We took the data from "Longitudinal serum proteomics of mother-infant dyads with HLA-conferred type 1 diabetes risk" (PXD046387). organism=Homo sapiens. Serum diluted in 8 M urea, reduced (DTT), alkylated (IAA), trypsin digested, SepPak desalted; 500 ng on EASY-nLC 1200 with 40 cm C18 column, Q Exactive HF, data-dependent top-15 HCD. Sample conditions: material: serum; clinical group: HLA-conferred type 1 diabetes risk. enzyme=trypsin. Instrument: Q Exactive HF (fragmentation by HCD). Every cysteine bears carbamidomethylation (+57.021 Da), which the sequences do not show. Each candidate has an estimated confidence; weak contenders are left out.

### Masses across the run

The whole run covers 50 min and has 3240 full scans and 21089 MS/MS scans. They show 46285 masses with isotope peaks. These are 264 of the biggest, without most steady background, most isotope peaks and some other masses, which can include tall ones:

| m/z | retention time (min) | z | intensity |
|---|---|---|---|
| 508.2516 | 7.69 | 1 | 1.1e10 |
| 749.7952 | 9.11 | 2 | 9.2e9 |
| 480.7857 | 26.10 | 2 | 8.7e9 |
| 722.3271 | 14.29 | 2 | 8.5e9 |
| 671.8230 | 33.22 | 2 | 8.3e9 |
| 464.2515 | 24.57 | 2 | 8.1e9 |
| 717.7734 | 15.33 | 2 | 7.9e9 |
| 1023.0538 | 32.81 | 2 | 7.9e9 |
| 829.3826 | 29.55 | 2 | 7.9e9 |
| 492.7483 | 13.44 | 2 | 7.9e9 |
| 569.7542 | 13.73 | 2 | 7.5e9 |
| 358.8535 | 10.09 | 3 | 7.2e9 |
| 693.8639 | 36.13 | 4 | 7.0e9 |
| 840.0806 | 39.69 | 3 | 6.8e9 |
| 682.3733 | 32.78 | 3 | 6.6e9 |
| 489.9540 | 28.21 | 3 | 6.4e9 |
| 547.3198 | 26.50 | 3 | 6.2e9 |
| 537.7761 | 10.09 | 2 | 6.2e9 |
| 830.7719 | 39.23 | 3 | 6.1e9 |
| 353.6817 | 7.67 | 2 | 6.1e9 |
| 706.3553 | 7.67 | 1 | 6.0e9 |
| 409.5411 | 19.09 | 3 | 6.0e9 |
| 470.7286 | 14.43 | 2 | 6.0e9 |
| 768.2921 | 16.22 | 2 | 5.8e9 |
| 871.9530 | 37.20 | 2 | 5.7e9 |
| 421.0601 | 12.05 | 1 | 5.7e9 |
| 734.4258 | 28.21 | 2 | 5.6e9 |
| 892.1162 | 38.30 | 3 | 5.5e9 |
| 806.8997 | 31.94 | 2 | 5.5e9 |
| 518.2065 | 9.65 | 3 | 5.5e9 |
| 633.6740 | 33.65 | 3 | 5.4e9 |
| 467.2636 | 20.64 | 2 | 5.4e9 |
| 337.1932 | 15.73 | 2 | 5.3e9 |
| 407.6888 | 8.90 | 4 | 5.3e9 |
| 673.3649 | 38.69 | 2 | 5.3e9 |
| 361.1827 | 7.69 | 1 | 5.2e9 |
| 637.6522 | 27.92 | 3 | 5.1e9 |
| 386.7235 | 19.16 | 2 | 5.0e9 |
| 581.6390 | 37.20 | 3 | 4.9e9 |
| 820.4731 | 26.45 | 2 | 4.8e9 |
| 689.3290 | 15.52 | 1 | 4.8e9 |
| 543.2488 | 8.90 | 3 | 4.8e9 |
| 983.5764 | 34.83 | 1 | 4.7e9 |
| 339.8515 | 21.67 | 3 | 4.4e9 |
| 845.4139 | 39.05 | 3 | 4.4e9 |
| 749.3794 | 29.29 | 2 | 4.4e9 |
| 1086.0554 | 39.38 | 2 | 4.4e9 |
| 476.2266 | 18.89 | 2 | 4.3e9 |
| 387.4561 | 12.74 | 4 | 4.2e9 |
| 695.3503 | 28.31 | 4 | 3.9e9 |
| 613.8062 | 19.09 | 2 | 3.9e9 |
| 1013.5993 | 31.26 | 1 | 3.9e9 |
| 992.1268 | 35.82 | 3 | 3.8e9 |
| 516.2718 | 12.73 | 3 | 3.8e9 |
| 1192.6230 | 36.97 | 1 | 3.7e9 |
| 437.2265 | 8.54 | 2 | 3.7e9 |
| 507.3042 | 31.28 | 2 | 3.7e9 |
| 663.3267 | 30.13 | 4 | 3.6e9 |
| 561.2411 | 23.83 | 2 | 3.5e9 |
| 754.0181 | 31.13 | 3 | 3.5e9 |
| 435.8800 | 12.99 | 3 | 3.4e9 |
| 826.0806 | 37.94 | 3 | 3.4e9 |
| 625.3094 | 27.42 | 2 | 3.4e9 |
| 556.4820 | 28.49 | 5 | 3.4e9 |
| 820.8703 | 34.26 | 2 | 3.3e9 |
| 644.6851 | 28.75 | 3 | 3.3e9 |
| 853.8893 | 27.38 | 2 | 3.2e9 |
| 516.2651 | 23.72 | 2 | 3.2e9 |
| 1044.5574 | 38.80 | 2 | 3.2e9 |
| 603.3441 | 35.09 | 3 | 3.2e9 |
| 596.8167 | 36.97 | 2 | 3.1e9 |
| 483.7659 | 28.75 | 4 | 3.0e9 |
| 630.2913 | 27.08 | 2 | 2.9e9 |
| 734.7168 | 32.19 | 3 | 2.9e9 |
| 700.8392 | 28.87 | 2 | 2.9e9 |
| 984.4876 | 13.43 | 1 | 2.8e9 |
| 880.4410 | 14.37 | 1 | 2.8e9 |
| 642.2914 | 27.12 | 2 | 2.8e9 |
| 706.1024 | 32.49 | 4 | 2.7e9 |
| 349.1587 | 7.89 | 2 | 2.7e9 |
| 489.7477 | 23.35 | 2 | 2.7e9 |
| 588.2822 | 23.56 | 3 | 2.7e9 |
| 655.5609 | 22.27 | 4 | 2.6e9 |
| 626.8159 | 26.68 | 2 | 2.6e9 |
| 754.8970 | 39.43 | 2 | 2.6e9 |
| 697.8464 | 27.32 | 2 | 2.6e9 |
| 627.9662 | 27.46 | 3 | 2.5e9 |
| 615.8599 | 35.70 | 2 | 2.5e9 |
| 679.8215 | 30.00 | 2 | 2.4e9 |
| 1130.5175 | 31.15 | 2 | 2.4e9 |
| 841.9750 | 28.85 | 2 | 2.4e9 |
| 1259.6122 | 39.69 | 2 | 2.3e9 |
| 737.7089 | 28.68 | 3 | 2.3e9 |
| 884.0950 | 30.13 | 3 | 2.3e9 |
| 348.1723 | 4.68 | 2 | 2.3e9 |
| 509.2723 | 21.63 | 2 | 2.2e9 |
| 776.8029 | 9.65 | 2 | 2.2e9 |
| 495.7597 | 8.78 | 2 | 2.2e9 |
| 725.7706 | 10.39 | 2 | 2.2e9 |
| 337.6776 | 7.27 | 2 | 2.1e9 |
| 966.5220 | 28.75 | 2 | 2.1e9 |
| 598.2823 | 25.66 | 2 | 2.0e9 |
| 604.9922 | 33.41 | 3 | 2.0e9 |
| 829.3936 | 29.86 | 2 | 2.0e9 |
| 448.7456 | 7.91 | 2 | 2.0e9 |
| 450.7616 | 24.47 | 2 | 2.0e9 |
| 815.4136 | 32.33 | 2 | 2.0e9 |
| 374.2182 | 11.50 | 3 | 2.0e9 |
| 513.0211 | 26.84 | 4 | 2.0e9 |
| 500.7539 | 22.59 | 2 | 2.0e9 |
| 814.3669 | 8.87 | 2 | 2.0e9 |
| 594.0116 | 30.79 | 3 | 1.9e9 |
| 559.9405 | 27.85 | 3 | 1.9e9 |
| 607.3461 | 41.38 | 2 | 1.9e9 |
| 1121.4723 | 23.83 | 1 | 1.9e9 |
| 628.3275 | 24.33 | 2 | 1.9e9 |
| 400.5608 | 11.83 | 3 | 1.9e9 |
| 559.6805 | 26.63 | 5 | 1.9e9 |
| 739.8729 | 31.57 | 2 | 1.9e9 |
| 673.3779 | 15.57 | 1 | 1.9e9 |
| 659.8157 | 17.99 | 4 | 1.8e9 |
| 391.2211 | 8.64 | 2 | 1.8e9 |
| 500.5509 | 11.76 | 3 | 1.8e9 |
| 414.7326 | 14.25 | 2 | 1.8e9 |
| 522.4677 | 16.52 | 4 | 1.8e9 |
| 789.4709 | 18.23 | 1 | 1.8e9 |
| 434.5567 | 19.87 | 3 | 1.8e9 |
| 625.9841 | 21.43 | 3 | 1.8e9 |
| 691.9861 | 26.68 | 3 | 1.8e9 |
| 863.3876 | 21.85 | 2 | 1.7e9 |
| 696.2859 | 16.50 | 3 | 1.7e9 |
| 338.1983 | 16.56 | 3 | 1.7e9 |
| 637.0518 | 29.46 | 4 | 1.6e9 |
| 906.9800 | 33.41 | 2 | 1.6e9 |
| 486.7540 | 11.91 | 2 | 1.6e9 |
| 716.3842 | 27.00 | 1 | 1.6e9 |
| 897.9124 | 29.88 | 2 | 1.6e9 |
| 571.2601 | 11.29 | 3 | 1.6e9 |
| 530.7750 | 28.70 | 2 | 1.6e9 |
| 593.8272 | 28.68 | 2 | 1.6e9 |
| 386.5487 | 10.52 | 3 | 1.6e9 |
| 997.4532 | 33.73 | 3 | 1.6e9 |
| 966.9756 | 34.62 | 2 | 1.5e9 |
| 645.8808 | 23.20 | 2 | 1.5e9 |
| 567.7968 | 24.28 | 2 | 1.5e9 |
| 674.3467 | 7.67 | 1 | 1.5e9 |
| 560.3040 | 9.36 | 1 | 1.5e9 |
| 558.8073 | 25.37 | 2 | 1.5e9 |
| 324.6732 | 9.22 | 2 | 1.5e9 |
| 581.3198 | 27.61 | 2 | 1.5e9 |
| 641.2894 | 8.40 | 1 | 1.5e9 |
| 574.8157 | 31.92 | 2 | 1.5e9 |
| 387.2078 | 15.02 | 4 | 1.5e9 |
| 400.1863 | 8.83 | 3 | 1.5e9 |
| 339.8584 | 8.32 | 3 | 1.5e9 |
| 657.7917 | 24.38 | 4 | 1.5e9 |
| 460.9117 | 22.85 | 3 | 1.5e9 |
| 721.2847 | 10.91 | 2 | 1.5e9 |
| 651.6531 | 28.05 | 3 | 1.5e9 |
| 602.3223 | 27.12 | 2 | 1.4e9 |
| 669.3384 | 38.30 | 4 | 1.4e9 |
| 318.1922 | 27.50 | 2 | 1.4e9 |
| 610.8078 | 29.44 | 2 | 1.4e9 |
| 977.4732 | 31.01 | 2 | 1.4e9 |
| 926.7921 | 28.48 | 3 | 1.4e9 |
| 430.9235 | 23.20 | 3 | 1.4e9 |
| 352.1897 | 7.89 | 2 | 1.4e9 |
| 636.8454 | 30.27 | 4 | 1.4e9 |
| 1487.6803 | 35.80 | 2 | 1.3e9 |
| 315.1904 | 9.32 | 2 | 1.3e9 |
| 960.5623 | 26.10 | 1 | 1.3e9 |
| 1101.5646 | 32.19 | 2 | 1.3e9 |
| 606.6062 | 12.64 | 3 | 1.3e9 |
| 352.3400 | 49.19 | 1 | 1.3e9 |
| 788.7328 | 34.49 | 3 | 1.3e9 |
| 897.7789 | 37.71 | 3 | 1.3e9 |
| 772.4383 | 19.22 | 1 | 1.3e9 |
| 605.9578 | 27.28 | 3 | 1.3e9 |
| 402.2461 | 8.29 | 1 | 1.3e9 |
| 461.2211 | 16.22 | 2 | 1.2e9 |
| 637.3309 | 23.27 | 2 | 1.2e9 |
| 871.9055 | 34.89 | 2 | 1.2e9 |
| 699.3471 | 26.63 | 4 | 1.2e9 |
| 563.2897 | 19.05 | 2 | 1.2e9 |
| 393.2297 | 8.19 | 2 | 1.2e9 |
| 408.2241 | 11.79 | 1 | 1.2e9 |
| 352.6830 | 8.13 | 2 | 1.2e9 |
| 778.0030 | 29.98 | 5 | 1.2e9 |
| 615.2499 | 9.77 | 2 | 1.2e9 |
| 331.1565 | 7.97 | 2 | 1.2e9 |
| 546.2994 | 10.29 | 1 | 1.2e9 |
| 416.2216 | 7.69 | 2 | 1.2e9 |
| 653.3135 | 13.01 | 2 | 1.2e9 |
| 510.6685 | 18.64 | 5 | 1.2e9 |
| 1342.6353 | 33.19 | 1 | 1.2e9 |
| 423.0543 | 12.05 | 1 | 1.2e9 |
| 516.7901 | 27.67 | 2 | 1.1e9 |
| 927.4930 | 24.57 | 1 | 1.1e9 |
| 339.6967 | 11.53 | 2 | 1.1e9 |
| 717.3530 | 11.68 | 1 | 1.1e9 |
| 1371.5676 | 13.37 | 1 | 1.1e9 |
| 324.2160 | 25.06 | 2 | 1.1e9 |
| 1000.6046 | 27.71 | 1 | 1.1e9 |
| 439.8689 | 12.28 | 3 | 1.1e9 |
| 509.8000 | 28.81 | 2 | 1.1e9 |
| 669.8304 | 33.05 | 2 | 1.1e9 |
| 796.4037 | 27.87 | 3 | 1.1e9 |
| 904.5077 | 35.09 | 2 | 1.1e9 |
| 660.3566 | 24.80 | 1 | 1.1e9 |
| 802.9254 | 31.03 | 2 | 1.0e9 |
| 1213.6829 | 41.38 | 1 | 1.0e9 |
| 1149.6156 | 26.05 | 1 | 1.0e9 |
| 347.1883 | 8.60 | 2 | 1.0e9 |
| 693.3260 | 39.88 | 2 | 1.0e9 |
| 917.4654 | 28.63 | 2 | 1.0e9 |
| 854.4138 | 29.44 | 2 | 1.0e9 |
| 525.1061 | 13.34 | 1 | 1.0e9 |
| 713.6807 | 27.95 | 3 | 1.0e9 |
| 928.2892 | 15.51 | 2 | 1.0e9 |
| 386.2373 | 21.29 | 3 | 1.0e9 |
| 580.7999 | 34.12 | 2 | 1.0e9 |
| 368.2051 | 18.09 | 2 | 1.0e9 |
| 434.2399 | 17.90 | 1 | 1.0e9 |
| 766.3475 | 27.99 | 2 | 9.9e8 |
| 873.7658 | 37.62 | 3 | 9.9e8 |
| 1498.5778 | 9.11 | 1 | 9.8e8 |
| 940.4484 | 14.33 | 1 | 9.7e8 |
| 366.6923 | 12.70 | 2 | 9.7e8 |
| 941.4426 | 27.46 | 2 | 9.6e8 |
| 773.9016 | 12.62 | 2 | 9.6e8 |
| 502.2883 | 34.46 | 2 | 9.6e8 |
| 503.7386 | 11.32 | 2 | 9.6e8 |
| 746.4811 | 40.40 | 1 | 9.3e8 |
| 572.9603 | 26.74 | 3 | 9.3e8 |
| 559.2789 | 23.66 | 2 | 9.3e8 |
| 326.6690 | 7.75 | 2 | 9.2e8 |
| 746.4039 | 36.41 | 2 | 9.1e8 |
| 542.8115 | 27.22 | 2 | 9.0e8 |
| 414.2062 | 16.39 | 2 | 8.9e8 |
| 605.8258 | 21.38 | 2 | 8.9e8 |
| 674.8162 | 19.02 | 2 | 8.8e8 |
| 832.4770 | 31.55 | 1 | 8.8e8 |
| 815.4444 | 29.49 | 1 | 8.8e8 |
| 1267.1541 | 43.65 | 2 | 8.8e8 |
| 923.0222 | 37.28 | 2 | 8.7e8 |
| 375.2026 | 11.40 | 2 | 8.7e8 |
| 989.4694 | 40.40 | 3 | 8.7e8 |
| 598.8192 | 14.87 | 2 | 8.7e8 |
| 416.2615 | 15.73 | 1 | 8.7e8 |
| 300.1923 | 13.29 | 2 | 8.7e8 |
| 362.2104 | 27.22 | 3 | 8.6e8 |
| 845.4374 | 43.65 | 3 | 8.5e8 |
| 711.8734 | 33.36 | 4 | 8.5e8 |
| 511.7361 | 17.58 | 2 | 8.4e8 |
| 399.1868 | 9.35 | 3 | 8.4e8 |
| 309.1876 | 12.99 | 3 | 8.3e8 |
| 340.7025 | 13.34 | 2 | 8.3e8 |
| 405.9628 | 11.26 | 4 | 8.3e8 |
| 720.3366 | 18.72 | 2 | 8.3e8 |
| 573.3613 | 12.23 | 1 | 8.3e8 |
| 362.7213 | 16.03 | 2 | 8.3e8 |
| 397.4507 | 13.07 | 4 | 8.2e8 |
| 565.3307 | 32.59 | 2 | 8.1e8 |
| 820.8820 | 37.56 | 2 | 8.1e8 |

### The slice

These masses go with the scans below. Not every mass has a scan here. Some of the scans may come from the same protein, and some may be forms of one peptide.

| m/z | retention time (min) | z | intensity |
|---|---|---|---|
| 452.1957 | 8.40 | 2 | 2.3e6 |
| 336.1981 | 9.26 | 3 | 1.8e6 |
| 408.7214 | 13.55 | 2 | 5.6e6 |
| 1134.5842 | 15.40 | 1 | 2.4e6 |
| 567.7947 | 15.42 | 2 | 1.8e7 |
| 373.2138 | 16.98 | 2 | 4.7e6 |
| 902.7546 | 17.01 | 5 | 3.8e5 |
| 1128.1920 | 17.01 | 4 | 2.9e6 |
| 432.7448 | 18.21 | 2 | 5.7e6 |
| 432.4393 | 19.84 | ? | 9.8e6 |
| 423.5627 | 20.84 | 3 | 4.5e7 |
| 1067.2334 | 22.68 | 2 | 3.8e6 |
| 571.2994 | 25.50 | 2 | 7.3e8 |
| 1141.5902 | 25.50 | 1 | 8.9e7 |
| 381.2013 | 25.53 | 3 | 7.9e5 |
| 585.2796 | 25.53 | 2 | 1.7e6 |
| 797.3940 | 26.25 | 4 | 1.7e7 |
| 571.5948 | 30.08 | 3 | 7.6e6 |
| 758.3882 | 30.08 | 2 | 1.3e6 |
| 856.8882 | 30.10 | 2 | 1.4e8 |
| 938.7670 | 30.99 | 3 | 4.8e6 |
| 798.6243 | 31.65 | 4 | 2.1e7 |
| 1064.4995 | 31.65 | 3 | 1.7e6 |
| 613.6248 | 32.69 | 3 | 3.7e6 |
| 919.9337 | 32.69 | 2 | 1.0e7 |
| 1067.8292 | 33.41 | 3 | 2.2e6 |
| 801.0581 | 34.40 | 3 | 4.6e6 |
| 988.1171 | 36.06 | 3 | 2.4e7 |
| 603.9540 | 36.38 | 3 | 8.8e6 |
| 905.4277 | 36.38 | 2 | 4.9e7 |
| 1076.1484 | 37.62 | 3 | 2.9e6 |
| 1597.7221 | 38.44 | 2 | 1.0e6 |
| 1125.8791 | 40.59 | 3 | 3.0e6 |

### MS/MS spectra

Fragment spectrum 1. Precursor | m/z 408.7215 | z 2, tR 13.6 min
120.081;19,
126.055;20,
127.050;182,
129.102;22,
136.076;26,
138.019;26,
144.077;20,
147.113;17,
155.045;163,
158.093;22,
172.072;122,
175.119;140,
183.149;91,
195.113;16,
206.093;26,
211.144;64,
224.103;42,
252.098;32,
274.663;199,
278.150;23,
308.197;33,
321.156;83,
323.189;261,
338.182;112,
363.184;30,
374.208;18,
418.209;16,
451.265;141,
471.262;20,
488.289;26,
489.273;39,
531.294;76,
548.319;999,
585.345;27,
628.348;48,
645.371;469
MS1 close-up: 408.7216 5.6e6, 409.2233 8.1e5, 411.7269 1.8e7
Fragment annotation: y4 (548.32); y5 (645.37); y5 2+ (323.19); y4 2+ (274.66); b2-NH3 (155.05); y3 (451.27); y1 (175.12); b2 (172.07); y2 (338.18); internal PI-CO (183.15); y2-NH3 (321.16); y4-NH3 (531.29); internal PI (211.14); y5-NH3 (628.35); internal PPI (308.20); b3-NH3 (252.10); immonium Y (136.08); y1-NH3 (158.09); a2 (144.08); internal PPIY (471.26); internal PIY (374.21); internal PP (195.11)
Leading candidate: GNPPIYR, probability 99%
Source protein: Complement C5 (C5, P01031)

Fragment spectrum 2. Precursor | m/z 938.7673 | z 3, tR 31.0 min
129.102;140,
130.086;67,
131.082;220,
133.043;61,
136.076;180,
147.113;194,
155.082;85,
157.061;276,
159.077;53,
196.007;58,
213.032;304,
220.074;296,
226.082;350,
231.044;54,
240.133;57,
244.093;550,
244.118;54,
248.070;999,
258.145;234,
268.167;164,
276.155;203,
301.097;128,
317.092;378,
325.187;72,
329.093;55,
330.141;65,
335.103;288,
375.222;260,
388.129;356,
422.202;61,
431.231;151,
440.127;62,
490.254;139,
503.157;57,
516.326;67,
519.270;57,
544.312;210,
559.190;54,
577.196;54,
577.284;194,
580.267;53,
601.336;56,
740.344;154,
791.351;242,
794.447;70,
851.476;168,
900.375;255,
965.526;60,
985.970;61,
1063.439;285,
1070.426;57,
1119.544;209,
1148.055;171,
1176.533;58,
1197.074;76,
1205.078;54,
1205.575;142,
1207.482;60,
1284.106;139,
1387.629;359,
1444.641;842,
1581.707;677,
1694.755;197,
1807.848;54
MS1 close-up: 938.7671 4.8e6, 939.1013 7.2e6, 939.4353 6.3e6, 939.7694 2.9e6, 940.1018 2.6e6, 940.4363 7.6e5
Fragment annotation: b2 (248.07); y12 (1444.64); y13 (1581.71); b3-H2O (317.09); y11 (1387.63); b4-H2O (388.13); a2 (220.07); b3 (335.10); y8 (1063.44); y3 (375.22); y7 (900.38); y13 2+ (791.35); y2-H2O (258.15); internal SA-CO (131.08); internal PGLYL (544.31); y19 2+ (1119.54); y2 (276.16); y14 (1694.76); y5 (577.28); y1 (147.11); immonium Y (136.08); y20 2+ (1148.06); internal PGL (268.17); y6 (740.34); internal PGLY (431.23); y21 2+ isotope (1205.58); y1-H2O (129.10); y4 (490.25); y23 2+ (1284.11); internal GP (155.08); internal PNL (325.19); y1-NH3 (130.09); internal SANG (330.14); y16 2+ (985.97); immonium C(cam) (133.04); y9 (1176.53); b5-NH3 (503.16); y21 2+ (1205.08); b6 (577.20); b6-H2O (559.19); y15 (1807.85); internal SA (159.08)
Leading candidate: SCSANGPGLYLIHGPNLYCYSDVEK, probability 99%
Source protein: Hemopexin (HPX, P02790)

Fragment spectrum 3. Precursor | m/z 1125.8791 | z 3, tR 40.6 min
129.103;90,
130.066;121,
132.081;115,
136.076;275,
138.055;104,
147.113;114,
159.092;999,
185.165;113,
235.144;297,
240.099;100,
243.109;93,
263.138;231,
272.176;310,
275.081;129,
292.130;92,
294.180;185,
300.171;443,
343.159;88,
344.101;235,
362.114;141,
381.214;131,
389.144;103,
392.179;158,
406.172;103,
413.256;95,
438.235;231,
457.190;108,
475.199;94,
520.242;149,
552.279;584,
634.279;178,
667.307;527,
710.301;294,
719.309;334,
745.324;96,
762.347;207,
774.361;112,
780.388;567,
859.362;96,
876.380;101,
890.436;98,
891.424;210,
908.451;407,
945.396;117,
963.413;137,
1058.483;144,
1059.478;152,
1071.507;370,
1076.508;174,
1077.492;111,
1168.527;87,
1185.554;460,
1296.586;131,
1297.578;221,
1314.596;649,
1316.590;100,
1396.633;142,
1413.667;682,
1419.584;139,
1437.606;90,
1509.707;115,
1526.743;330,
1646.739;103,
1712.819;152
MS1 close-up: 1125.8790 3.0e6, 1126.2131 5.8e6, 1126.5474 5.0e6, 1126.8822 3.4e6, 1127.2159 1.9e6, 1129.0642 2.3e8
Fragment annotation: immonium W (159.09); y12 (1413.67); y11 (1314.60); y5 (552.28); y7 (780.39); y6 (667.31); y10 (1185.55); internal LW (300.17); y8 (908.45); y9 (1071.51); y13 (1526.74); internal LW-CO (272.18); a2 (235.14); immonium Y (136.08); internal CNS-H2O (344.10); y4 (438.24); b2 (263.14); y11-NH3 (1297.58); y8-NH3 (891.42); b6 (762.35); y2 (294.18); b5 (634.28); b9 (1076.51); b3 (392.18); b9-NH3 (1059.48); y14 (1712.82); b4 (520.24); b9-H2O (1058.48); y12-NH3 (1396.63); internal CNS (362.11); b12-H2O (1419.58); b8 (963.41); y3 (381.21); y11-H2O (1296.59); internal CN (275.08); b8-H2O (945.40); y13-NH3 (1509.71); y1 (147.11); internal NYQ (406.17); b14-NH3 (1646.74); b7 (876.38); y8-H2O (890.44); b7-NH3 (859.36); b6-NH3 (745.32); internal LLW (413.26); internal NSIC (475.20); internal QN (243.11); internal YQ (292.13); b12 (1437.61); y1-H2O (129.10); internal VEN (343.16); y10-NH3 (1168.53)
Leading candidate: YVEQNQNSICNSLLWLVENYQLDNGSFK, probability 90%
Source protein: Complement C5 (C5, P01031)

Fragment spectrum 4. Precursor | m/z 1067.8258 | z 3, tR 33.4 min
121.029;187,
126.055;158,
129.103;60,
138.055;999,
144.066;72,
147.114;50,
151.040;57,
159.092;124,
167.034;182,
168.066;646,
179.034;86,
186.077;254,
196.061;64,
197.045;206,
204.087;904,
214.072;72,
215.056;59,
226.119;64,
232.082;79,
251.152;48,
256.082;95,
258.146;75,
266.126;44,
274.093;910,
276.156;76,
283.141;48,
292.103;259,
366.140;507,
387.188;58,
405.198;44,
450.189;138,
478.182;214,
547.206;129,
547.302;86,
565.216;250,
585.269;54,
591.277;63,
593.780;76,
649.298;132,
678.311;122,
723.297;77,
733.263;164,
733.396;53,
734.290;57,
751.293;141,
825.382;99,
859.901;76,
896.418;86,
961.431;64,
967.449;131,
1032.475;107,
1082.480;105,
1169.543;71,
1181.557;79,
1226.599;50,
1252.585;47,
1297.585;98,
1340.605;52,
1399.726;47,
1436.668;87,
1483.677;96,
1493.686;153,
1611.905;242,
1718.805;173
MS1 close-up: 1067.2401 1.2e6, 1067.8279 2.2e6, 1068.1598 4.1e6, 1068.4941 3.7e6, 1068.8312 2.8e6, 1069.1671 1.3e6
Fragment annotation: b5 (565.22); b4 (478.18); y16 (1718.81); y14 (1493.69); b6 (751.29); a4 (450.19); b11 2+ (649.30); y8 (967.45); b5-H2O (547.21); immonium W (159.09); y5 (678.31); b9 (1032.48); y9 (1082.48); y6 (825.38); b11 (1297.59); b12 (1483.68); y13 (1436.67); internal PIAHQ (547.30); y7 (896.42); y10 (1181.56); a6 (723.30); y2 (276.16); y16 2+ (859.90); y2-H2O (258.15); b10 (1169.54); b8 (961.43); y4 (591.28); y1-H2O (129.10); y3-H2O (387.19); b10 2+ (585.27); y1 (147.11); internal PQG (283.14); y11 (1252.59); y3 (405.20)
Leading candidate: D(-h2o)GWHSWPIAHQWPQGPSAVDAAFSWEEK, probability 80% / none of these, probability 20%
Source protein: Hemopexin (HPX, P02790), if the peptide is right

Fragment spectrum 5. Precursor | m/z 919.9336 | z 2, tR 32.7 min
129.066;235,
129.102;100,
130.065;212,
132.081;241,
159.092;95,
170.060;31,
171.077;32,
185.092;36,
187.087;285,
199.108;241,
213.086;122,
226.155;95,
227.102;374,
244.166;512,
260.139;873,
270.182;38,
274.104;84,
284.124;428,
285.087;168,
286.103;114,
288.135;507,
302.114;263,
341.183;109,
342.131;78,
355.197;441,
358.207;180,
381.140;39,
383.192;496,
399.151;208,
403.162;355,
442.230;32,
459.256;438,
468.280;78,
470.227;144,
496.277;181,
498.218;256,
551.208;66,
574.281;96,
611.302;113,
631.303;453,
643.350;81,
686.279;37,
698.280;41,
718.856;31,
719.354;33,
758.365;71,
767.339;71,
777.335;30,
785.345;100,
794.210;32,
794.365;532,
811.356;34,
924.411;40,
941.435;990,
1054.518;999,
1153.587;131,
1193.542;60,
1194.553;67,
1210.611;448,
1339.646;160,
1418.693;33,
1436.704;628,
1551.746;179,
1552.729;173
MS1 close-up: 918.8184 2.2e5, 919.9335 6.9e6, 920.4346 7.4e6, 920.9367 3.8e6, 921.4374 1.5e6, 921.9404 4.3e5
Fragment annotation: y9 (1054.52); y8 (941.44); a2 (260.14); y13 (1436.70); y7 (794.37); y2 (244.17); b2 (288.14); internal PEGV (383.19); y6 (631.30); y11 (1210.61); y4 (459.26); internal PEG (284.12); internal PE (227.10); b3 (403.16); internal WD (302.11); internal PE-CO (199.11); internal DPEG (399.15); internal PEGVI (496.28); y3 (358.21); y14 (1551.75); y12 (1339.65); y10 (1153.59); internal DP (213.09); y3-NH3 (341.18); b7 (785.35); y1-H2O (129.10); y5 (574.28); immonium W (159.09); y2-H2O (226.16); internal GDT (274.10); internal DPE (342.13); b7-H2O (767.34); y8-NH3 (924.41); internal GVI (270.18); b6 (686.28); internal DP-CO (185.09); y13 2+ isotope (719.35); y13-H2O (1418.69); y4-NH3 (442.23); y13 2+ (718.86); y7-NH3 (777.34)
Leading candidate: TWDPEGVIFYGDTNPK, probability 99%
Source protein: Sex hormone-binding globulin (SHBG, P04278)

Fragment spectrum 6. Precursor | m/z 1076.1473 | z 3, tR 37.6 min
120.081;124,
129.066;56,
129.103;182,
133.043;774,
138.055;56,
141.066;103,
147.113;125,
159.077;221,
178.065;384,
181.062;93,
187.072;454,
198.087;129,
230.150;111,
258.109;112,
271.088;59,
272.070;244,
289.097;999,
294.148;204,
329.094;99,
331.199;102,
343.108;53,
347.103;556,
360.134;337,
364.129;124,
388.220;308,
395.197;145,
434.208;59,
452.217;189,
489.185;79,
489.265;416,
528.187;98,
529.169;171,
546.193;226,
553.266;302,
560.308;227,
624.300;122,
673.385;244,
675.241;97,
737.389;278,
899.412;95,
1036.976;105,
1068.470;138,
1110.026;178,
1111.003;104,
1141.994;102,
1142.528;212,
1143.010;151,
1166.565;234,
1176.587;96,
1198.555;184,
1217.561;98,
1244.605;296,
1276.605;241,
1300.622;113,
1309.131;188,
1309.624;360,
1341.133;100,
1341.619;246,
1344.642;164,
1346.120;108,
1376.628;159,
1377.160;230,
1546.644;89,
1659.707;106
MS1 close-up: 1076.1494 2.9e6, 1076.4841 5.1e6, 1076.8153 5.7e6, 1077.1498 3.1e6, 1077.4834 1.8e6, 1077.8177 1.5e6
Fragment annotation: immonium C(cam) (133.04); b3 (347.10); b2 (187.07); y5-CH4SO (489.27); y22-CH4SO 2+ isotope (1309.62); internal CQA (360.13); y4-CH4SO (388.22); y5 (553.27); y21-CH4SO 2+ (1244.61); y7 (737.39); y7-CH4SO (673.39); y21 2+ (1276.61); y6-CH4SO (560.31); b5 (546.19); a2 (159.08); y2 (294.15); y4 (452.22); y22-CH4SO 2+ (1309.13); y19 2+ (1198.56); y1-H2O (129.10); b5-NH3 (529.17); y23-CH4SO 2+ (1344.64); y23 2+ (1376.63); y3 (395.20); y17 2+ (1068.47); y1 (147.11); immonium F (120.08); y6 (624.30); internal AEG (258.11); y2-CH4SO (230.15); y3-CH4SO (331.20); y22 2+ (1341.13); b3-H2O (329.09); y10 (1217.56); b5-H2O (528.19); b6 (675.24); y4-H2O (434.21)
Leading candidate: GECQAEGVLFFQGDREWFW(diox)DLATGTM(ox)K, probability 80% / none of these, probability 20%
Source protein: Hemopexin (HPX, P02790), if the peptide is right

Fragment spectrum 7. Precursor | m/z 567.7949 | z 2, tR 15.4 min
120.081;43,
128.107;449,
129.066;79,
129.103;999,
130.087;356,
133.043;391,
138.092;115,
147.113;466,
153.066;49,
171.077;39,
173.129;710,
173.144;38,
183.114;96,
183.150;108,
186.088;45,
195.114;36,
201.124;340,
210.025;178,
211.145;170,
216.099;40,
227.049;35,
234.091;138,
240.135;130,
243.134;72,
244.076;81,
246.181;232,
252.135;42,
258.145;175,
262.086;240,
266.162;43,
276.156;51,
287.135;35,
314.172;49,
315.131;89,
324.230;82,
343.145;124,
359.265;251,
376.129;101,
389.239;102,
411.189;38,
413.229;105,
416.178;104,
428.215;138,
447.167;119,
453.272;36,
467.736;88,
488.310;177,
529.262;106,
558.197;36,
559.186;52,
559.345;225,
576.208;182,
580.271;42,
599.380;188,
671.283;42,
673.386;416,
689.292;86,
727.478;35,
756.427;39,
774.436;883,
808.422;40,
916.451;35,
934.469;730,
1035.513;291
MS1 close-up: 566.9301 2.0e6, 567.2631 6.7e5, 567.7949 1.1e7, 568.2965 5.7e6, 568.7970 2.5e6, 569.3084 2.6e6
Fragment annotation: y1-H2O (129.10); y7 (774.44); y8 (934.47); a2 (173.13); y1 (147.11); y6 (673.39); immonium C(cam) (133.04); y1-NH3 (130.09); b2 (201.12); y9 (1035.51); y3 (359.27); internal TC (262.09); y2 (246.18); y5 (559.35); y4 (488.31); internal TC-CO (234.09); internal NAEL (428.22); b3-H2O (343.15); internal CTNA (447.17); internal TNAE (416.18); internal CTN (376.13); b2-H2O (183.11); internal NAE (315.13); y8 2+ (467.74); internal TC-H2O (244.08); internal EL (243.13); internal AEL (314.17); internal NA (186.09); internal TN (216.10); y7-H2O (756.43); internal TNA (287.14); y8-H2O (916.45)
Leading candidate: VTCTNAELVK, probability 99%
Source protein: Complement C5 (C5, P01031)

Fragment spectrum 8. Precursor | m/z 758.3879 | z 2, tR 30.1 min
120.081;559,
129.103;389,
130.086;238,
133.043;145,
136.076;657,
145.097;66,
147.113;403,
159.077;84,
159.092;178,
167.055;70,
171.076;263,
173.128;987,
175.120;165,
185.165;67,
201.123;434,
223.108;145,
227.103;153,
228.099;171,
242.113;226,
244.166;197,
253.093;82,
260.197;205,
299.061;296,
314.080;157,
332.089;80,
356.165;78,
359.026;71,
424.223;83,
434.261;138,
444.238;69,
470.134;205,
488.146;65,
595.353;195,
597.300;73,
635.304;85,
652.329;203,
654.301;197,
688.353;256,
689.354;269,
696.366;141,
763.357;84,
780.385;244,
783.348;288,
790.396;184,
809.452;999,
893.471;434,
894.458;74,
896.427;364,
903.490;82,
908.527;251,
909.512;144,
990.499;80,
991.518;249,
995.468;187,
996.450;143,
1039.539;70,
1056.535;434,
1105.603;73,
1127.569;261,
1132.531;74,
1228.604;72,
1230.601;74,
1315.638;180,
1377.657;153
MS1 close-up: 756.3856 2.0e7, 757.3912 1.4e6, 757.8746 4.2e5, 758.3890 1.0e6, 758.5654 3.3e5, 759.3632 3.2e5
Fragment annotation: a2 (173.13); immonium Y (136.08); y7 (893.47); y8 (1056.54); b2 (201.12); y1 (147.11); y1-H2O (129.10); y9 (1127.57); y6 (780.39); y1-NH3 (130.09); y2 (260.20); y5 (652.33); immonium W (159.09); y4 (434.26); y5-NH3 (635.30); y6-NH3 (763.36)
Leading candidate: SISTAYLQW(diox)SSLK, probability 90%
Source protein: Immunoglobulin heavy variable 5-51 (IGHV5-51, A0A0C4DH38) (or a close relative)

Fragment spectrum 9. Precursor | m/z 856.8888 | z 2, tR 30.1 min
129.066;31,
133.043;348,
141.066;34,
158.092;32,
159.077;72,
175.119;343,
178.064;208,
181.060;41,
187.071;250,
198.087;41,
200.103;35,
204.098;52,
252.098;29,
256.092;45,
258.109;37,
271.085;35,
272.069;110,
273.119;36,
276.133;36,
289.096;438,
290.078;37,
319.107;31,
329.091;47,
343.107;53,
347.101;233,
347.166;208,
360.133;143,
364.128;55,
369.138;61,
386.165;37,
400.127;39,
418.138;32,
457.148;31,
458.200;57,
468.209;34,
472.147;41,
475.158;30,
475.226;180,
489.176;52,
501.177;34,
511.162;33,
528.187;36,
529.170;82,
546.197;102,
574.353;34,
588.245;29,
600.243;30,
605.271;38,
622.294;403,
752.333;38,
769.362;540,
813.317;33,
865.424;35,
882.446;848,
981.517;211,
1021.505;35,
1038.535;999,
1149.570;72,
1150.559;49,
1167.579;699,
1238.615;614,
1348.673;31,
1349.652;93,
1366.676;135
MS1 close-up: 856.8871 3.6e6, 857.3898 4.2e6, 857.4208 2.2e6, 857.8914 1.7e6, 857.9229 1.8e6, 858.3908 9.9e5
Fragment annotation: y9 (1038.54); y7 (882.45); y10 (1167.58); y11 (1238.62); y6 (769.36); internal CQ (289.10); y5 (622.29); immonium C(cam) (133.04); y1 (175.12); b2 (187.07); b3 (347.10); y8 (981.52); y3 (347.17); y4 (475.23); internal CQA (360.13); y12 (1366.68); internal EC-H2O (272.07); b5 (546.20); y12-NH3 (1349.65); b5-NH3 (529.17); a2 (159.08); y10-H2O (1149.57); y4-NH3 (458.20); internal ECQA (489.18); y10-NH3 (1150.56); b3-H2O (329.09); internal ECQ-H2O (400.13); y5-NH3 (605.27); y6-NH3 (752.33); internal EC (290.08); internal AEG (258.11); internal QAEG (386.17); internal FQ (276.13); y2-NH3 (273.12); b5-H2O (528.19); y9-NH3 (1021.51); y7-NH3 (865.42); internal QA (200.10); b8-H2O (813.32); internal ECQ (418.14); y1-NH3 (158.09); b4-H2O (457.15); y12-H2O (1348.67); a3 (319.11); b4 (475.16)
Leading candidate: GECQAEGVLFFQGDR, probability 99%
Source protein: Hemopexin (HPX, P02790)

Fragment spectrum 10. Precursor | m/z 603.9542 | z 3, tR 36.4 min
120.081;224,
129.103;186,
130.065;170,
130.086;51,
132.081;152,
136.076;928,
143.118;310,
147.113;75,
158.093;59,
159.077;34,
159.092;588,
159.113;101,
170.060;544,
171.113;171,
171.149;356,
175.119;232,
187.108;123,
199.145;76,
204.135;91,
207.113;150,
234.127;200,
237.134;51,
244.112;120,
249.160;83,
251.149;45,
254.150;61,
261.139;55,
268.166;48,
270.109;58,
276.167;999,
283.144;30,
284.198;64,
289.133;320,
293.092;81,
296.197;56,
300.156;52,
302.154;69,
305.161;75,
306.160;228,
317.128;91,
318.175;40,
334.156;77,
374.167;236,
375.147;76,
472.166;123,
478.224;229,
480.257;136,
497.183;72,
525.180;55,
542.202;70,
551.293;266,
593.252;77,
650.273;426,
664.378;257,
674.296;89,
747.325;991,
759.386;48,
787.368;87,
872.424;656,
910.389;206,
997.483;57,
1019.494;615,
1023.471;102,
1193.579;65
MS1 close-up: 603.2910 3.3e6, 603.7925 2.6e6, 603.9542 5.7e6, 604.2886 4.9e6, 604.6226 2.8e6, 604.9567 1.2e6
Fragment annotation: y2 (276.17); y7 (747.33); immonium Y (136.08); immonium W (159.09); y6 (650.27); a2 (143.12); y7 2+ (374.17); y1 (175.12); y4 (478.22); y8 (910.39); b2 (171.11); internal PGDSD (472.17); y9 (1023.47); y6-NH3 2+ (317.13); b6 (674.30); y5 (593.25); internal WMG (375.15); internal MGI (302.15); y11 (1193.58); internal GII (284.20); y1-NH3 (158.09); internal PGD (270.11); b3 (300.16)
Leading candidate: GLEWMGIIYPGDSDTR, probability 99%
Source protein: Immunoglobulin heavy variable 5-51 (IGHV5-51, A0A0C4DH38)

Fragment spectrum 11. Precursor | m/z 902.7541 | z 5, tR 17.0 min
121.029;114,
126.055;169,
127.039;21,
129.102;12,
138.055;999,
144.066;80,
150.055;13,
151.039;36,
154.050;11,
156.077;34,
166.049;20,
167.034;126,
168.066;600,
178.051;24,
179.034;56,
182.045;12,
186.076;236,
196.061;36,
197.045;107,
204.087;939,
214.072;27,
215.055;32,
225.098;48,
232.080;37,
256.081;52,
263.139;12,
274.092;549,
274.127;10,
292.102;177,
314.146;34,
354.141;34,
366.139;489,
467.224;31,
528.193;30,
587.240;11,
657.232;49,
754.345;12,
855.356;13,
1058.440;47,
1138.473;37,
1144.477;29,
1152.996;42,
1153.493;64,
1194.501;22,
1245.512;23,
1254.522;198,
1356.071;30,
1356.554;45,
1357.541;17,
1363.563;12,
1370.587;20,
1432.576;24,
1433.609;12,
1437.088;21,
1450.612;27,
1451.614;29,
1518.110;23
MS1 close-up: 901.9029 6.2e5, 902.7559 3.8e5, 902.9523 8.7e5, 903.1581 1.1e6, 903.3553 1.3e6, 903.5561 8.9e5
Fragment annotation: oxonium HexNAc fragment (138.06); oxonium HexNAc (204.09); oxonium HexNAc-2H2O (168.07); oxonium NeuAc-H2O (274.09); oxonium HexHexNAc (366.14); oxonium HexNAc-H2O (186.08); Y1 2+ (1254.52); oxonium NeuAc (292.10); oxonium HexNAc fragment (144.07); Y0 2+ isotope (1153.49); oxonium HexHexNAcNeuAc (657.23); b2 (225.10); Y0 2+ (1153.00); b9 (1138.47); b3 (354.14); y1 (156.08); y3 (314.15); b4 (467.22); Y2 2+ (1356.07); oxonium Hex2HexNAc (528.19); b12 isotope (1451.61); b12 (1450.61); Y4 2+ (1518.11); Y3 2+ (1437.09); y9 (855.36); b6 (754.35); y6 (587.24)
Leading candidate: SHEIWTHSCPQSPGN(HexNAc4Hex5NeuAc2)GTDASH, probability 90%
Source protein: Sex hormone-binding globulin (SHBG, P04278)

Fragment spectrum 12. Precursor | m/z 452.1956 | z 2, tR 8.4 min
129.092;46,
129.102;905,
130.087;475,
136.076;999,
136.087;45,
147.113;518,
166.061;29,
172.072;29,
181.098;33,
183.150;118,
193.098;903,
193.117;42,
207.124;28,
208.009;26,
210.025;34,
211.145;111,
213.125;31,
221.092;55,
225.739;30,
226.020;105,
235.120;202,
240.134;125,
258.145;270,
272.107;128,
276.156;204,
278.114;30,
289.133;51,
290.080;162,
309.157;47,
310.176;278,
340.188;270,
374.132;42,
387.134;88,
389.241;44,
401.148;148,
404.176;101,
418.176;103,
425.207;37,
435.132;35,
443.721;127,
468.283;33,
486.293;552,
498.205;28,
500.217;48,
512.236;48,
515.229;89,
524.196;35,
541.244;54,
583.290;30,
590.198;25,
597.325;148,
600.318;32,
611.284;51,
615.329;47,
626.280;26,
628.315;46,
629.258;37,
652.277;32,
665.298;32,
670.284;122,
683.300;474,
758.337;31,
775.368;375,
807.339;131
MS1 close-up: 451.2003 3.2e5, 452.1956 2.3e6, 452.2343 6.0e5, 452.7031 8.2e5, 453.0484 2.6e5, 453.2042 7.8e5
Fragment annotation: immonium Y (136.08); y1-H2O (129.10); a2 (193.10); y1 (147.11); y1-NH3 (130.09); y6 (683.30); y2 (310.18); b2 (221.09); y4 (512.24); internal GNSD (374.13); y3 (425.21); b3 (278.11); internal GN (172.07); y5 (626.28)
Leading candidate: GYGNSDYK, probability 99%
Source protein: Complement C5 (C5, P01031)

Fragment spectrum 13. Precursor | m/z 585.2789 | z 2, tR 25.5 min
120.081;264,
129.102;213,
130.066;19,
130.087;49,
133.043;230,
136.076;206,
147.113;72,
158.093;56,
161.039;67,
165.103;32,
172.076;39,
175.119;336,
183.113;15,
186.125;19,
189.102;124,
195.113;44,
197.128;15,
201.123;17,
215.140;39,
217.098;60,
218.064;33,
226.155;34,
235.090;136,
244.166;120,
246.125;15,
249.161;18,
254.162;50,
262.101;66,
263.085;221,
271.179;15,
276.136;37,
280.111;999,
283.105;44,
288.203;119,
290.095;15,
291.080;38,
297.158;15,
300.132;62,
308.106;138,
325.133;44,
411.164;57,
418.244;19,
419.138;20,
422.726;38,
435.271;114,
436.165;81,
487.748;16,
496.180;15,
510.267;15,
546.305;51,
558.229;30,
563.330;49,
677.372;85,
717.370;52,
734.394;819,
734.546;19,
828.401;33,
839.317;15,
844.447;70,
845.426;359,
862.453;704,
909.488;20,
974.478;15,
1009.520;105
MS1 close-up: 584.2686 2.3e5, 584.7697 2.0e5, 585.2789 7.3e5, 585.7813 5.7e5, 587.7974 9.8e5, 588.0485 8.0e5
Fragment annotation: a2 (280.11); y6 (734.39); y7 (862.45); y7-NH3 (845.43); y1 (175.12); immonium F (120.08); a1 (133.04); b2 (308.11); y2 (288.20); y3 (435.27); y8 (1009.52); y5 (677.37); b3 (436.17); internal QGN (300.13); y1-NH3 (158.09); y6-NH3 (717.37); y4-NH3 (546.31); y4 (563.33); internal FQ (276.14); b3-NH3 (419.14); y3-NH3 (418.24); y2-NH3 (271.18); b2-H2O (290.10)
Leading candidate: CFQGNQFLR, probability 99%
Source protein: Hemopexin (HPX, P02790)

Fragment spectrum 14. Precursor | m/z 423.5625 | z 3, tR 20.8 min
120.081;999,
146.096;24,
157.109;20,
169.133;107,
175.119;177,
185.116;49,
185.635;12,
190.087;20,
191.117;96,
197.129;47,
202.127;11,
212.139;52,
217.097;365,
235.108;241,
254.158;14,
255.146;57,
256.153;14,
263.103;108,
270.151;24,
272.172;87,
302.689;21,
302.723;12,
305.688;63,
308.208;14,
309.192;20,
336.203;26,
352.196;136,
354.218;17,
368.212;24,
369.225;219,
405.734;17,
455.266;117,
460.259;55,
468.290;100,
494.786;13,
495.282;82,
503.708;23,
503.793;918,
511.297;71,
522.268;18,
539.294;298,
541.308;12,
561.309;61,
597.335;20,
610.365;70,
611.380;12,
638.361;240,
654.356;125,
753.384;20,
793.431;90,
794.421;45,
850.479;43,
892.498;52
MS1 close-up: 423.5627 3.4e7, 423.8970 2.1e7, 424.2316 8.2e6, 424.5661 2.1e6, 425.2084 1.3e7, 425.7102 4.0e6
Fragment annotation: immonium F (120.08); y9 2+ (503.79); internal PVRGE (539.29); a2 (235.11); internal PVRGEV (638.36); y3 (369.23); y1 (175.12); y3-NH3 (352.20); y6 (654.36); y8 2+ (455.27); b2 (263.10); internal PV-CO (169.13); y4 (468.29); y7-NH3 (793.43); y2 (272.17); y9-NH3 2+ (495.28); y10 2+ (561.31); y2-NH3 (255.15); y8-NH3 (892.50); y3 2+ (185.12); internal PV (197.13); y1-H2O (157.11); y5 (597.34); y7 2+ (405.73); y9-H2O 2+ (494.79)
Leading candidate: FDPVRGEVPPR, probability 99%
Source protein: Hemopexin (HPX, P02790)

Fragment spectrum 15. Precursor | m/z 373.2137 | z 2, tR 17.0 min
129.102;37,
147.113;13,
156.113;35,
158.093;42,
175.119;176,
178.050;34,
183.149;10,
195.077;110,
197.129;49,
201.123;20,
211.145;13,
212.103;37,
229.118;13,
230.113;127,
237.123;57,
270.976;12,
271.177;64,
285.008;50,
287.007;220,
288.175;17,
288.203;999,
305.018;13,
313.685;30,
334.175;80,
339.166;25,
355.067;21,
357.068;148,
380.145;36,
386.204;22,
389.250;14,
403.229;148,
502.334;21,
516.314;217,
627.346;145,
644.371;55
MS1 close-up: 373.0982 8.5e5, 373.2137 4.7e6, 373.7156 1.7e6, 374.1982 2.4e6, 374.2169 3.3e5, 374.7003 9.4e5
Fragment annotation: y2 (288.20); y4 (516.31); y1 (175.12); y3 (403.23); b3 (230.11); y2-NH3 (271.18); y1-NH3 (158.09); b3-H2O (212.10); y3-NH3 (386.20); internal LD-CO (201.12); internal LD (229.12)
Leading candidate: ASALDIR, probability 95%
Source protein: Mannan-binding lectin serine protease 2 (MASP2, O00187)

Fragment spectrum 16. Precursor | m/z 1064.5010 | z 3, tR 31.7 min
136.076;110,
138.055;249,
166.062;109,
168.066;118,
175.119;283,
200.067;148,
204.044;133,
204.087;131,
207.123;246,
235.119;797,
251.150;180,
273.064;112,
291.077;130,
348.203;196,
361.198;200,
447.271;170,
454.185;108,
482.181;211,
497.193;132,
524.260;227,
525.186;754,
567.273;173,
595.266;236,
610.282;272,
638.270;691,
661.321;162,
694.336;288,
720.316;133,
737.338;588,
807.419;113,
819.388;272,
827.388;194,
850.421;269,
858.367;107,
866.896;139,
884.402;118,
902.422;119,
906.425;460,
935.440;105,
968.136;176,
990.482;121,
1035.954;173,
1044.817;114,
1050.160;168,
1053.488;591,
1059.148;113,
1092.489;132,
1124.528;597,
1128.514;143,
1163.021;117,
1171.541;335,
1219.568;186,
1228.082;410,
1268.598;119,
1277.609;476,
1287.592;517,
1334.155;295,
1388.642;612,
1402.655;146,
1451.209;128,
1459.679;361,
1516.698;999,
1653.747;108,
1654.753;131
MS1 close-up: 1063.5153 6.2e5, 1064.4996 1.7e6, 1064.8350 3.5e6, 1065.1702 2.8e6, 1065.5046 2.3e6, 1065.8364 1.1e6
Fragment annotation: y13 (1516.70); internal PH (235.12); b4 (525.19); b5 (638.27); y11 (1388.64); y9 (1124.53); y8 (1053.49); b6 (737.34); y10 (1287.59); y23 2+ (1277.61); y7 (906.43); y22 2+ (1228.08); y12 (1459.68); y21 2+ (1171.54); y24 2+ (1334.16); y1 (175.12); y6 (819.39); b7 (850.42); internal PH-CO (207.12); y3 (524.26); y2 (361.20); internal PHL (348.20); y14 2+ (827.39); y22-NH3 2+ (1219.57); internal HL (251.15); y18 2+ (1035.95); internal PHLV (447.27); y4 (661.32); b16 2+ (866.90); b1 (204.04); y19 2+ (1092.49); a4 (497.19); y14 isotope (1654.75); b2 (291.08); y26 2+ (1451.21); b9-H2O (990.48); y23-H2O 2+ (1268.60); b17 2+ (902.42); y15 2+ (884.40); y21-NH3 2+ (1163.02); b2-H2O (273.06); immonium Y (136.08); y14 (1653.75)
Leading candidate: (carb)-CSPHLVLSALTSDNHGATYAFSGTHYWR, probability 90%
Source protein: Hemopexin (HPX, P02790)

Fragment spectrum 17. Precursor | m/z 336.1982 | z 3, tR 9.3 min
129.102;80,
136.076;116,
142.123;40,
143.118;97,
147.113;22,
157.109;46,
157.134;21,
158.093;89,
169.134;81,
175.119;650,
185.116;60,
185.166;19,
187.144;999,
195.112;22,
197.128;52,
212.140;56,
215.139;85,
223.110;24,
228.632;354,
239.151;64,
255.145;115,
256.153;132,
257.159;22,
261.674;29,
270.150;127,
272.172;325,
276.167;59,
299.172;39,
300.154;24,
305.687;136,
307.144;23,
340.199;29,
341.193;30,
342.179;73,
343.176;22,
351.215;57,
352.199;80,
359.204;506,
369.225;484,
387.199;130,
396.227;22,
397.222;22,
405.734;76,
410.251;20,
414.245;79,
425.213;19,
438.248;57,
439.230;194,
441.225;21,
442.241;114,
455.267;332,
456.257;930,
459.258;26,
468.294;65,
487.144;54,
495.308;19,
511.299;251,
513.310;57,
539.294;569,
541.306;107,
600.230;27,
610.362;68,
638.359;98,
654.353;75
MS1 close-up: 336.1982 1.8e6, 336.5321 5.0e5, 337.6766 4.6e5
Against scan 14, this peptide measures about 262.09 Da lighter. Recurring here: that scan's y1, y2, y3, y3 2+, y4, y6, y7 2+ and y8 2+.
Fragment annotation: y1 (175.12); b5 (539.29); b7-H2O 2+ (359.20); y3 (369.23); y8 2+ (455.27); y2 (272.17); a5 (511.30); b5 2+ (270.15); y2-NH3 (255.15); internal VRGE (442.24); b6 (638.36); y1-NH3 (158.09); a2 (169.13); y3-NH3 (352.20); y7 2+ (405.73); y6 (654.35); y4 (468.29); y3 2+ (185.12); y3-H2O (351.22); b2 (197.13); y1-H2O (157.11); y5 2+ (299.17); y7-NH3 2+ (397.22); internal PP (195.11); b4 (410.25)
Leading candidate: PVRGEVPPR, probability 99%
Source protein: Hemopexin (HPX, P02790)

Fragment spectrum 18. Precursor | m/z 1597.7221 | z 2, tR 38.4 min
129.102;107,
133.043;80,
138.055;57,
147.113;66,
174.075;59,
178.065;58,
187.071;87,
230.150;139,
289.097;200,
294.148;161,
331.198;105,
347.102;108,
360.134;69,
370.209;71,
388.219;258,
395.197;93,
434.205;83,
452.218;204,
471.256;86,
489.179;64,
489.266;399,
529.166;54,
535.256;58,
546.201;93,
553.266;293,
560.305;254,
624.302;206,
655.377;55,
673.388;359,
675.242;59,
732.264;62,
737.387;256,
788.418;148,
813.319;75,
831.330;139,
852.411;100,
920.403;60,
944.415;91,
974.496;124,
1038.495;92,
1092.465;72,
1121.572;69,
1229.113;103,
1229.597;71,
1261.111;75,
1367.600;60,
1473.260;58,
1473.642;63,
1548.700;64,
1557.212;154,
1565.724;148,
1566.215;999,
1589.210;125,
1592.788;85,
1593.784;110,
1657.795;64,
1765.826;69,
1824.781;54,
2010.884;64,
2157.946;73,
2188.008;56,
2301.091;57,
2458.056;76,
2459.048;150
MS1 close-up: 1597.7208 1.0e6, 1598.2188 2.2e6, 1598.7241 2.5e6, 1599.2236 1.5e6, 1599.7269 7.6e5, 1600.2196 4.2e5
Compared with scan 9, this peptide measures about 1481.67 Da heavier. The peaks in common include that scan's b2, b3 and b5.
Fragment annotation: y5-CH4SO (489.27); y7-CH4SO (673.39); y5 (553.27); y4-CH4SO (388.22); y7 (737.39); y6-CH4SO (560.31); y6 (624.30); y4 (452.22); y2 (294.15); b20 isotope (2459.05); precursor-CH4SO 2+ (1565.72); y8-CH4SO (788.42); b8 (831.33); y2-CH4SO (230.15); precursor-NH3 2+ (1589.21); y9-CH4SO (974.50); y13-CH4SO isotope (1593.78); b3 (347.10); y1-H2O (129.10); y3-CH4SO (331.20); y8 (852.41); b5 (546.20); y3 (395.20); y9 (1038.50); b9 (944.42); b2 (187.07); y13-CH4SO (1592.79); y4-H2O (434.21); immonium C(cam) (133.04); b20 (2458.06); b8-H2O (813.32); internal CQA (360.13); y1 (147.11); internal ECQA (489.18); b7 (732.26); b6 (675.24); y5-H2O (535.26)
Leading candidate: GECQAEGVLFFQGDREWFWDLATGTM(ox)K, probability 99%
Source protein: Hemopexin (HPX, P02790)

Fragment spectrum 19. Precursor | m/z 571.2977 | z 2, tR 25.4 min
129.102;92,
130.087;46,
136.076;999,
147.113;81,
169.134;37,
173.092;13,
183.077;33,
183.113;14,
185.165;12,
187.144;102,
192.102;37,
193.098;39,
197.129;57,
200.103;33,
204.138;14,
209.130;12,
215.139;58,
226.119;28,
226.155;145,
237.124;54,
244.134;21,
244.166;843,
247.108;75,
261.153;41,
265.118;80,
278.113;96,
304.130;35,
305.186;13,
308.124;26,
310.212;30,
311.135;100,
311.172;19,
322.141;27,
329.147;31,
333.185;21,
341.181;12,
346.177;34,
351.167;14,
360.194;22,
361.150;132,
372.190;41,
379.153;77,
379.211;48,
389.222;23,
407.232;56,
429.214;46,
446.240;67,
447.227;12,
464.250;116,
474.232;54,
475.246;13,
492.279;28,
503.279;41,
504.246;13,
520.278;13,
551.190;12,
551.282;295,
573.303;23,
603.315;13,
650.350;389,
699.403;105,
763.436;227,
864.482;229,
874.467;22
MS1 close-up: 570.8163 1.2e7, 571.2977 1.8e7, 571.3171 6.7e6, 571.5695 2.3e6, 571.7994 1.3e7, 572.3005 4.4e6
Fragment annotation: immonium Y (136.08); y2 (244.17); y6 (650.35); y5 (551.28); y8 (864.48); y7 (763.44); y2-H2O (226.16); b4-H2O (361.15); y4 (464.25); internal TL-CO (187.14); b3 (278.11); y1-H2O (129.10); y1 (147.11); internal YT (265.12); internal YT-H2O (247.11); y4-H2O (446.24); internal TL (215.14); internal TL-H2O (197.13); y3 (407.23); internal YT-CO (237.12); b5-H2O (474.23); y1-NH3 (130.09); internal GYT-H2O (304.13); internal GYT (322.14); internal SGY (308.12); b6-H2O (573.30); y4-NH3 (447.23)
Leading candidate: GGYTLVSGYPK, probability 99%
Source protein: Hemopexin (HPX, P02790)

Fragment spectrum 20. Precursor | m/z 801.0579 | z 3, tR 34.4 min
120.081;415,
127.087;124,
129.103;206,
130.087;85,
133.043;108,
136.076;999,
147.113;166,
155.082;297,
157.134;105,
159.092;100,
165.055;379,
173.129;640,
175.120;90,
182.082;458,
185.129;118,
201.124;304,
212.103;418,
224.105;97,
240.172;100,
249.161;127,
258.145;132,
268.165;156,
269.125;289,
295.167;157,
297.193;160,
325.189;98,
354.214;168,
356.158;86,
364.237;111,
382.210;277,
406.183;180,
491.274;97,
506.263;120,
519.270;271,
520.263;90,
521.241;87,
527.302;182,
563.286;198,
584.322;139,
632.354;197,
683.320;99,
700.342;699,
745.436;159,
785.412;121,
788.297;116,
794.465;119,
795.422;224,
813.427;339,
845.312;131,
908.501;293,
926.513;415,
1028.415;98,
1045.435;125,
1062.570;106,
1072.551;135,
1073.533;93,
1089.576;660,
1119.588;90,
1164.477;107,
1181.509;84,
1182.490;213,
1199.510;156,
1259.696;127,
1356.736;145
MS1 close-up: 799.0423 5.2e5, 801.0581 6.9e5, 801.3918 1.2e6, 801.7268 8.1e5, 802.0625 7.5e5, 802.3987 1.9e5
Fragment annotation: immonium Y (136.08); y6 (700.34); y9 (1089.58); a2 (173.13); y1 (182.08); internal PN (212.10); y8 (926.51); y7 (813.43); b2 (201.12); internal GP (155.08); internal GPN (269.13); internal LGPN (382.21); b13-NH3 (1182.49); y5 (563.29); internal YLIH (527.30); internal HGPN (406.18); y2 (295.17); internal LGP (268.17); b13 (1199.51); y12 (1356.74); y9-NH3 (1072.55); b3 (258.15); b11 (1045.44); internal GP-CO (127.09); y4 (506.26); internal LIH (364.24); immonium C(cam) (133.04); y6-NH3 (683.32); b11-NH3 (1028.42); internal PNL (325.19); internal GPNS (356.16); b13-H2O (1181.51)
Leading candidate: SLGPNSCSANGPGLYLIHGPNLY, probability 99%
Source protein: Hemopexin (HPX, P02790)

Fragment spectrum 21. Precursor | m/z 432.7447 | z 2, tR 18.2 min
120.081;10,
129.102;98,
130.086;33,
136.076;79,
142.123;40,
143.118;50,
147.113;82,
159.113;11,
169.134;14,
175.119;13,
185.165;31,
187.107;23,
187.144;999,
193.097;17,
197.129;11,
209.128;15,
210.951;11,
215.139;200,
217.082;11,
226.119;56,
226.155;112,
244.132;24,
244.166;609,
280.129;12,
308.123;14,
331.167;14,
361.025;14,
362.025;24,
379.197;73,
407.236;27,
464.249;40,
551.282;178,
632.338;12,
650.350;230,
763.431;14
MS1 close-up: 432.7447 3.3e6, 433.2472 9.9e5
Compared with scan 19, this peptide measures about 277.11 Da lighter. The peaks in common include that scan's y1, y2, y4, y5, y6 and y7.
Fragment annotation: a2 (187.14); y2 (244.17); y6 (650.35); b2 (215.14); y5 (551.28); y2-H2O (226.16); y1-H2O (129.10); y1 (147.11); immonium Y (136.08); y4 (464.25); y1-NH3 (130.09); internal VS (187.11); internal SGY (308.12); y7 (763.43); y6-H2O (632.34); b2-H2O (197.13); internal VS-CO (159.11)
Leading candidate: TLVSGYPK, probability 99%
Source protein: Hemopexin (HPX, P02790)

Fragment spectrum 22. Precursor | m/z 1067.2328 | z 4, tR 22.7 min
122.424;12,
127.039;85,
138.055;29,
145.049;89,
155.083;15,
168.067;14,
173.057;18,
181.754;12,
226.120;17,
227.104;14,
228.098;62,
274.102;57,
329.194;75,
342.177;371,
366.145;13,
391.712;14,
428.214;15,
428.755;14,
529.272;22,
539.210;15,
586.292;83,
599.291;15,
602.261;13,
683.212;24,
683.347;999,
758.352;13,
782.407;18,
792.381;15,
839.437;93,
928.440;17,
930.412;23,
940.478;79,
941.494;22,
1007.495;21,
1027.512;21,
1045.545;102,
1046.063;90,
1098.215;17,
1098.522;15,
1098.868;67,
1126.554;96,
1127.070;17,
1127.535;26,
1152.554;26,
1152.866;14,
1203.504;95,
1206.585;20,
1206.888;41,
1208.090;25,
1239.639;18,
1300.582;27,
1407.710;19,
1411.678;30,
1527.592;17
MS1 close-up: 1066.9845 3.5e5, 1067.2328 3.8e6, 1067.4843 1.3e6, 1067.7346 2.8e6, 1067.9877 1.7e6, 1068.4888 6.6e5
Fragment annotation: -
Leading candidate: none found

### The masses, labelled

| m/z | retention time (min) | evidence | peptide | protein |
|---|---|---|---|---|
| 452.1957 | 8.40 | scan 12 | GYGNSDYK | C5 |
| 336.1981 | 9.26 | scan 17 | PVRGEVPPR | HPX |
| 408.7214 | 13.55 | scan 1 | GNPPIYR | C5 |
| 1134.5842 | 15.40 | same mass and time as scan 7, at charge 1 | VTCTNAELVK | C5 |
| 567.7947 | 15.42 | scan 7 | VTCTNAELVK | C5 |
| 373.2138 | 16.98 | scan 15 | ASALDIR | MASP2 |
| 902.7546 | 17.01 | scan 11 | SHEIWTHSCPQSPGN(HexNAc4Hex5NeuAc2)GTDASH | SHBG |
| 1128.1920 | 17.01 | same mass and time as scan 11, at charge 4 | SHEIWTHSCPQSPGN(HexNAc4Hex5NeuAc2)GTDASH | SHBG |
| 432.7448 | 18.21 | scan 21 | TLVSGYPK | HPX |
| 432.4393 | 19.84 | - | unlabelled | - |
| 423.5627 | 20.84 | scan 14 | FDPVRGEVPPR | HPX |
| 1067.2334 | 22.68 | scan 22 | unlabelled | - |
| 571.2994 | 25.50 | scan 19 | GGYTLVSGYPK | HPX |
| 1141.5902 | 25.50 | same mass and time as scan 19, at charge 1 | GGYTLVSGYPK | HPX |
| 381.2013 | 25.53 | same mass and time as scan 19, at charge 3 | GGYTLVSGYPK | HPX |
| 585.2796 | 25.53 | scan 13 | CFQGNQFLR | HPX |
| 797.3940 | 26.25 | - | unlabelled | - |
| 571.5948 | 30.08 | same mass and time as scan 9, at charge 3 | GECQAEGVLFFQGDR | HPX |
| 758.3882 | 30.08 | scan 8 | SISTAYLQW(diox)SSLK | IGHV5-51 (or a close relative) |
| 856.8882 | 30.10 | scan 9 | GECQAEGVLFFQGDR | HPX |
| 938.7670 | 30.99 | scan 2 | SCSANGPGLYLIHGPNLYCYSDVEK | HPX |
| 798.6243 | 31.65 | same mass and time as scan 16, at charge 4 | (carb)-CSPHLVLSALTSDNHGATYAFSGTHYWR | HPX |
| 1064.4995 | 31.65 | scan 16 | (carb)-CSPHLVLSALTSDNHGATYAFSGTHYWR | HPX |
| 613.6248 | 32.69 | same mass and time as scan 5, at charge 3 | TWDPEGVIFYGDTNPK | SHBG |
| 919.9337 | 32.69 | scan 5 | TWDPEGVIFYGDTNPK | SHBG |
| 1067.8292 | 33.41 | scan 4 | D(-h2o)GWHSWPIAHQWPQGPSAVDAAFSWEEK (uncertain) | HPX, if the peptide is right |
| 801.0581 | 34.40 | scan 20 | SLGPNSCSANGPGLYLIHGPNLY | HPX |
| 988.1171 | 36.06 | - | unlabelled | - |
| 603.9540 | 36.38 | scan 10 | GLEWMGIIYPGDSDTR | IGHV5-51 |
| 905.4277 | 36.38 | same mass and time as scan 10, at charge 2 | GLEWMGIIYPGDSDTR | IGHV5-51 |
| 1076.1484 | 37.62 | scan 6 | GECQAEGVLFFQGDREWFW(diox)DLATGTM(ox)K (uncertain) | HPX, if the peptide is right |
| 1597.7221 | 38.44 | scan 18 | GECQAEGVLFFQGDREWFWDLATGTM(ox)K | HPX |
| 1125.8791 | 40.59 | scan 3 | YVEQNQNSICNSLLWLVENYQLDNGSFK | C5 |

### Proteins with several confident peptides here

- Scans 1, 3, 7 and 12: 4 peptides of Complement C5 (C5, P01031). These scans cover residues 1092-1119, 1220-1226, 1393-1400 and 1604-1613 of its 1676 residues.
- Scans 2, 9, 13, 14, 16, 17, 18, 19, 20 and 21: 10 peptides of Hemopexin (HPX, P02790). These scans cover residues 152-178, 200-219, 257-284, 333-343 and 412-441 of its 462 residues. Scans 4 and 6 may belong here too.
- Scans 5 and 11: 2 peptides of Sex hormone-binding globulin (SHBG, P04278). These scans cover residues 77-92 and 382-402 of its 402 residues.
- Scans 8 and 10: 2 peptides of Immunoglobulin heavy variable 5-51 (IGHV5-51, A0A0C4DH38). These scans cover residues 63-78 and 94-106 of its 117 residues. 1 of the peptides could also come from a close relative.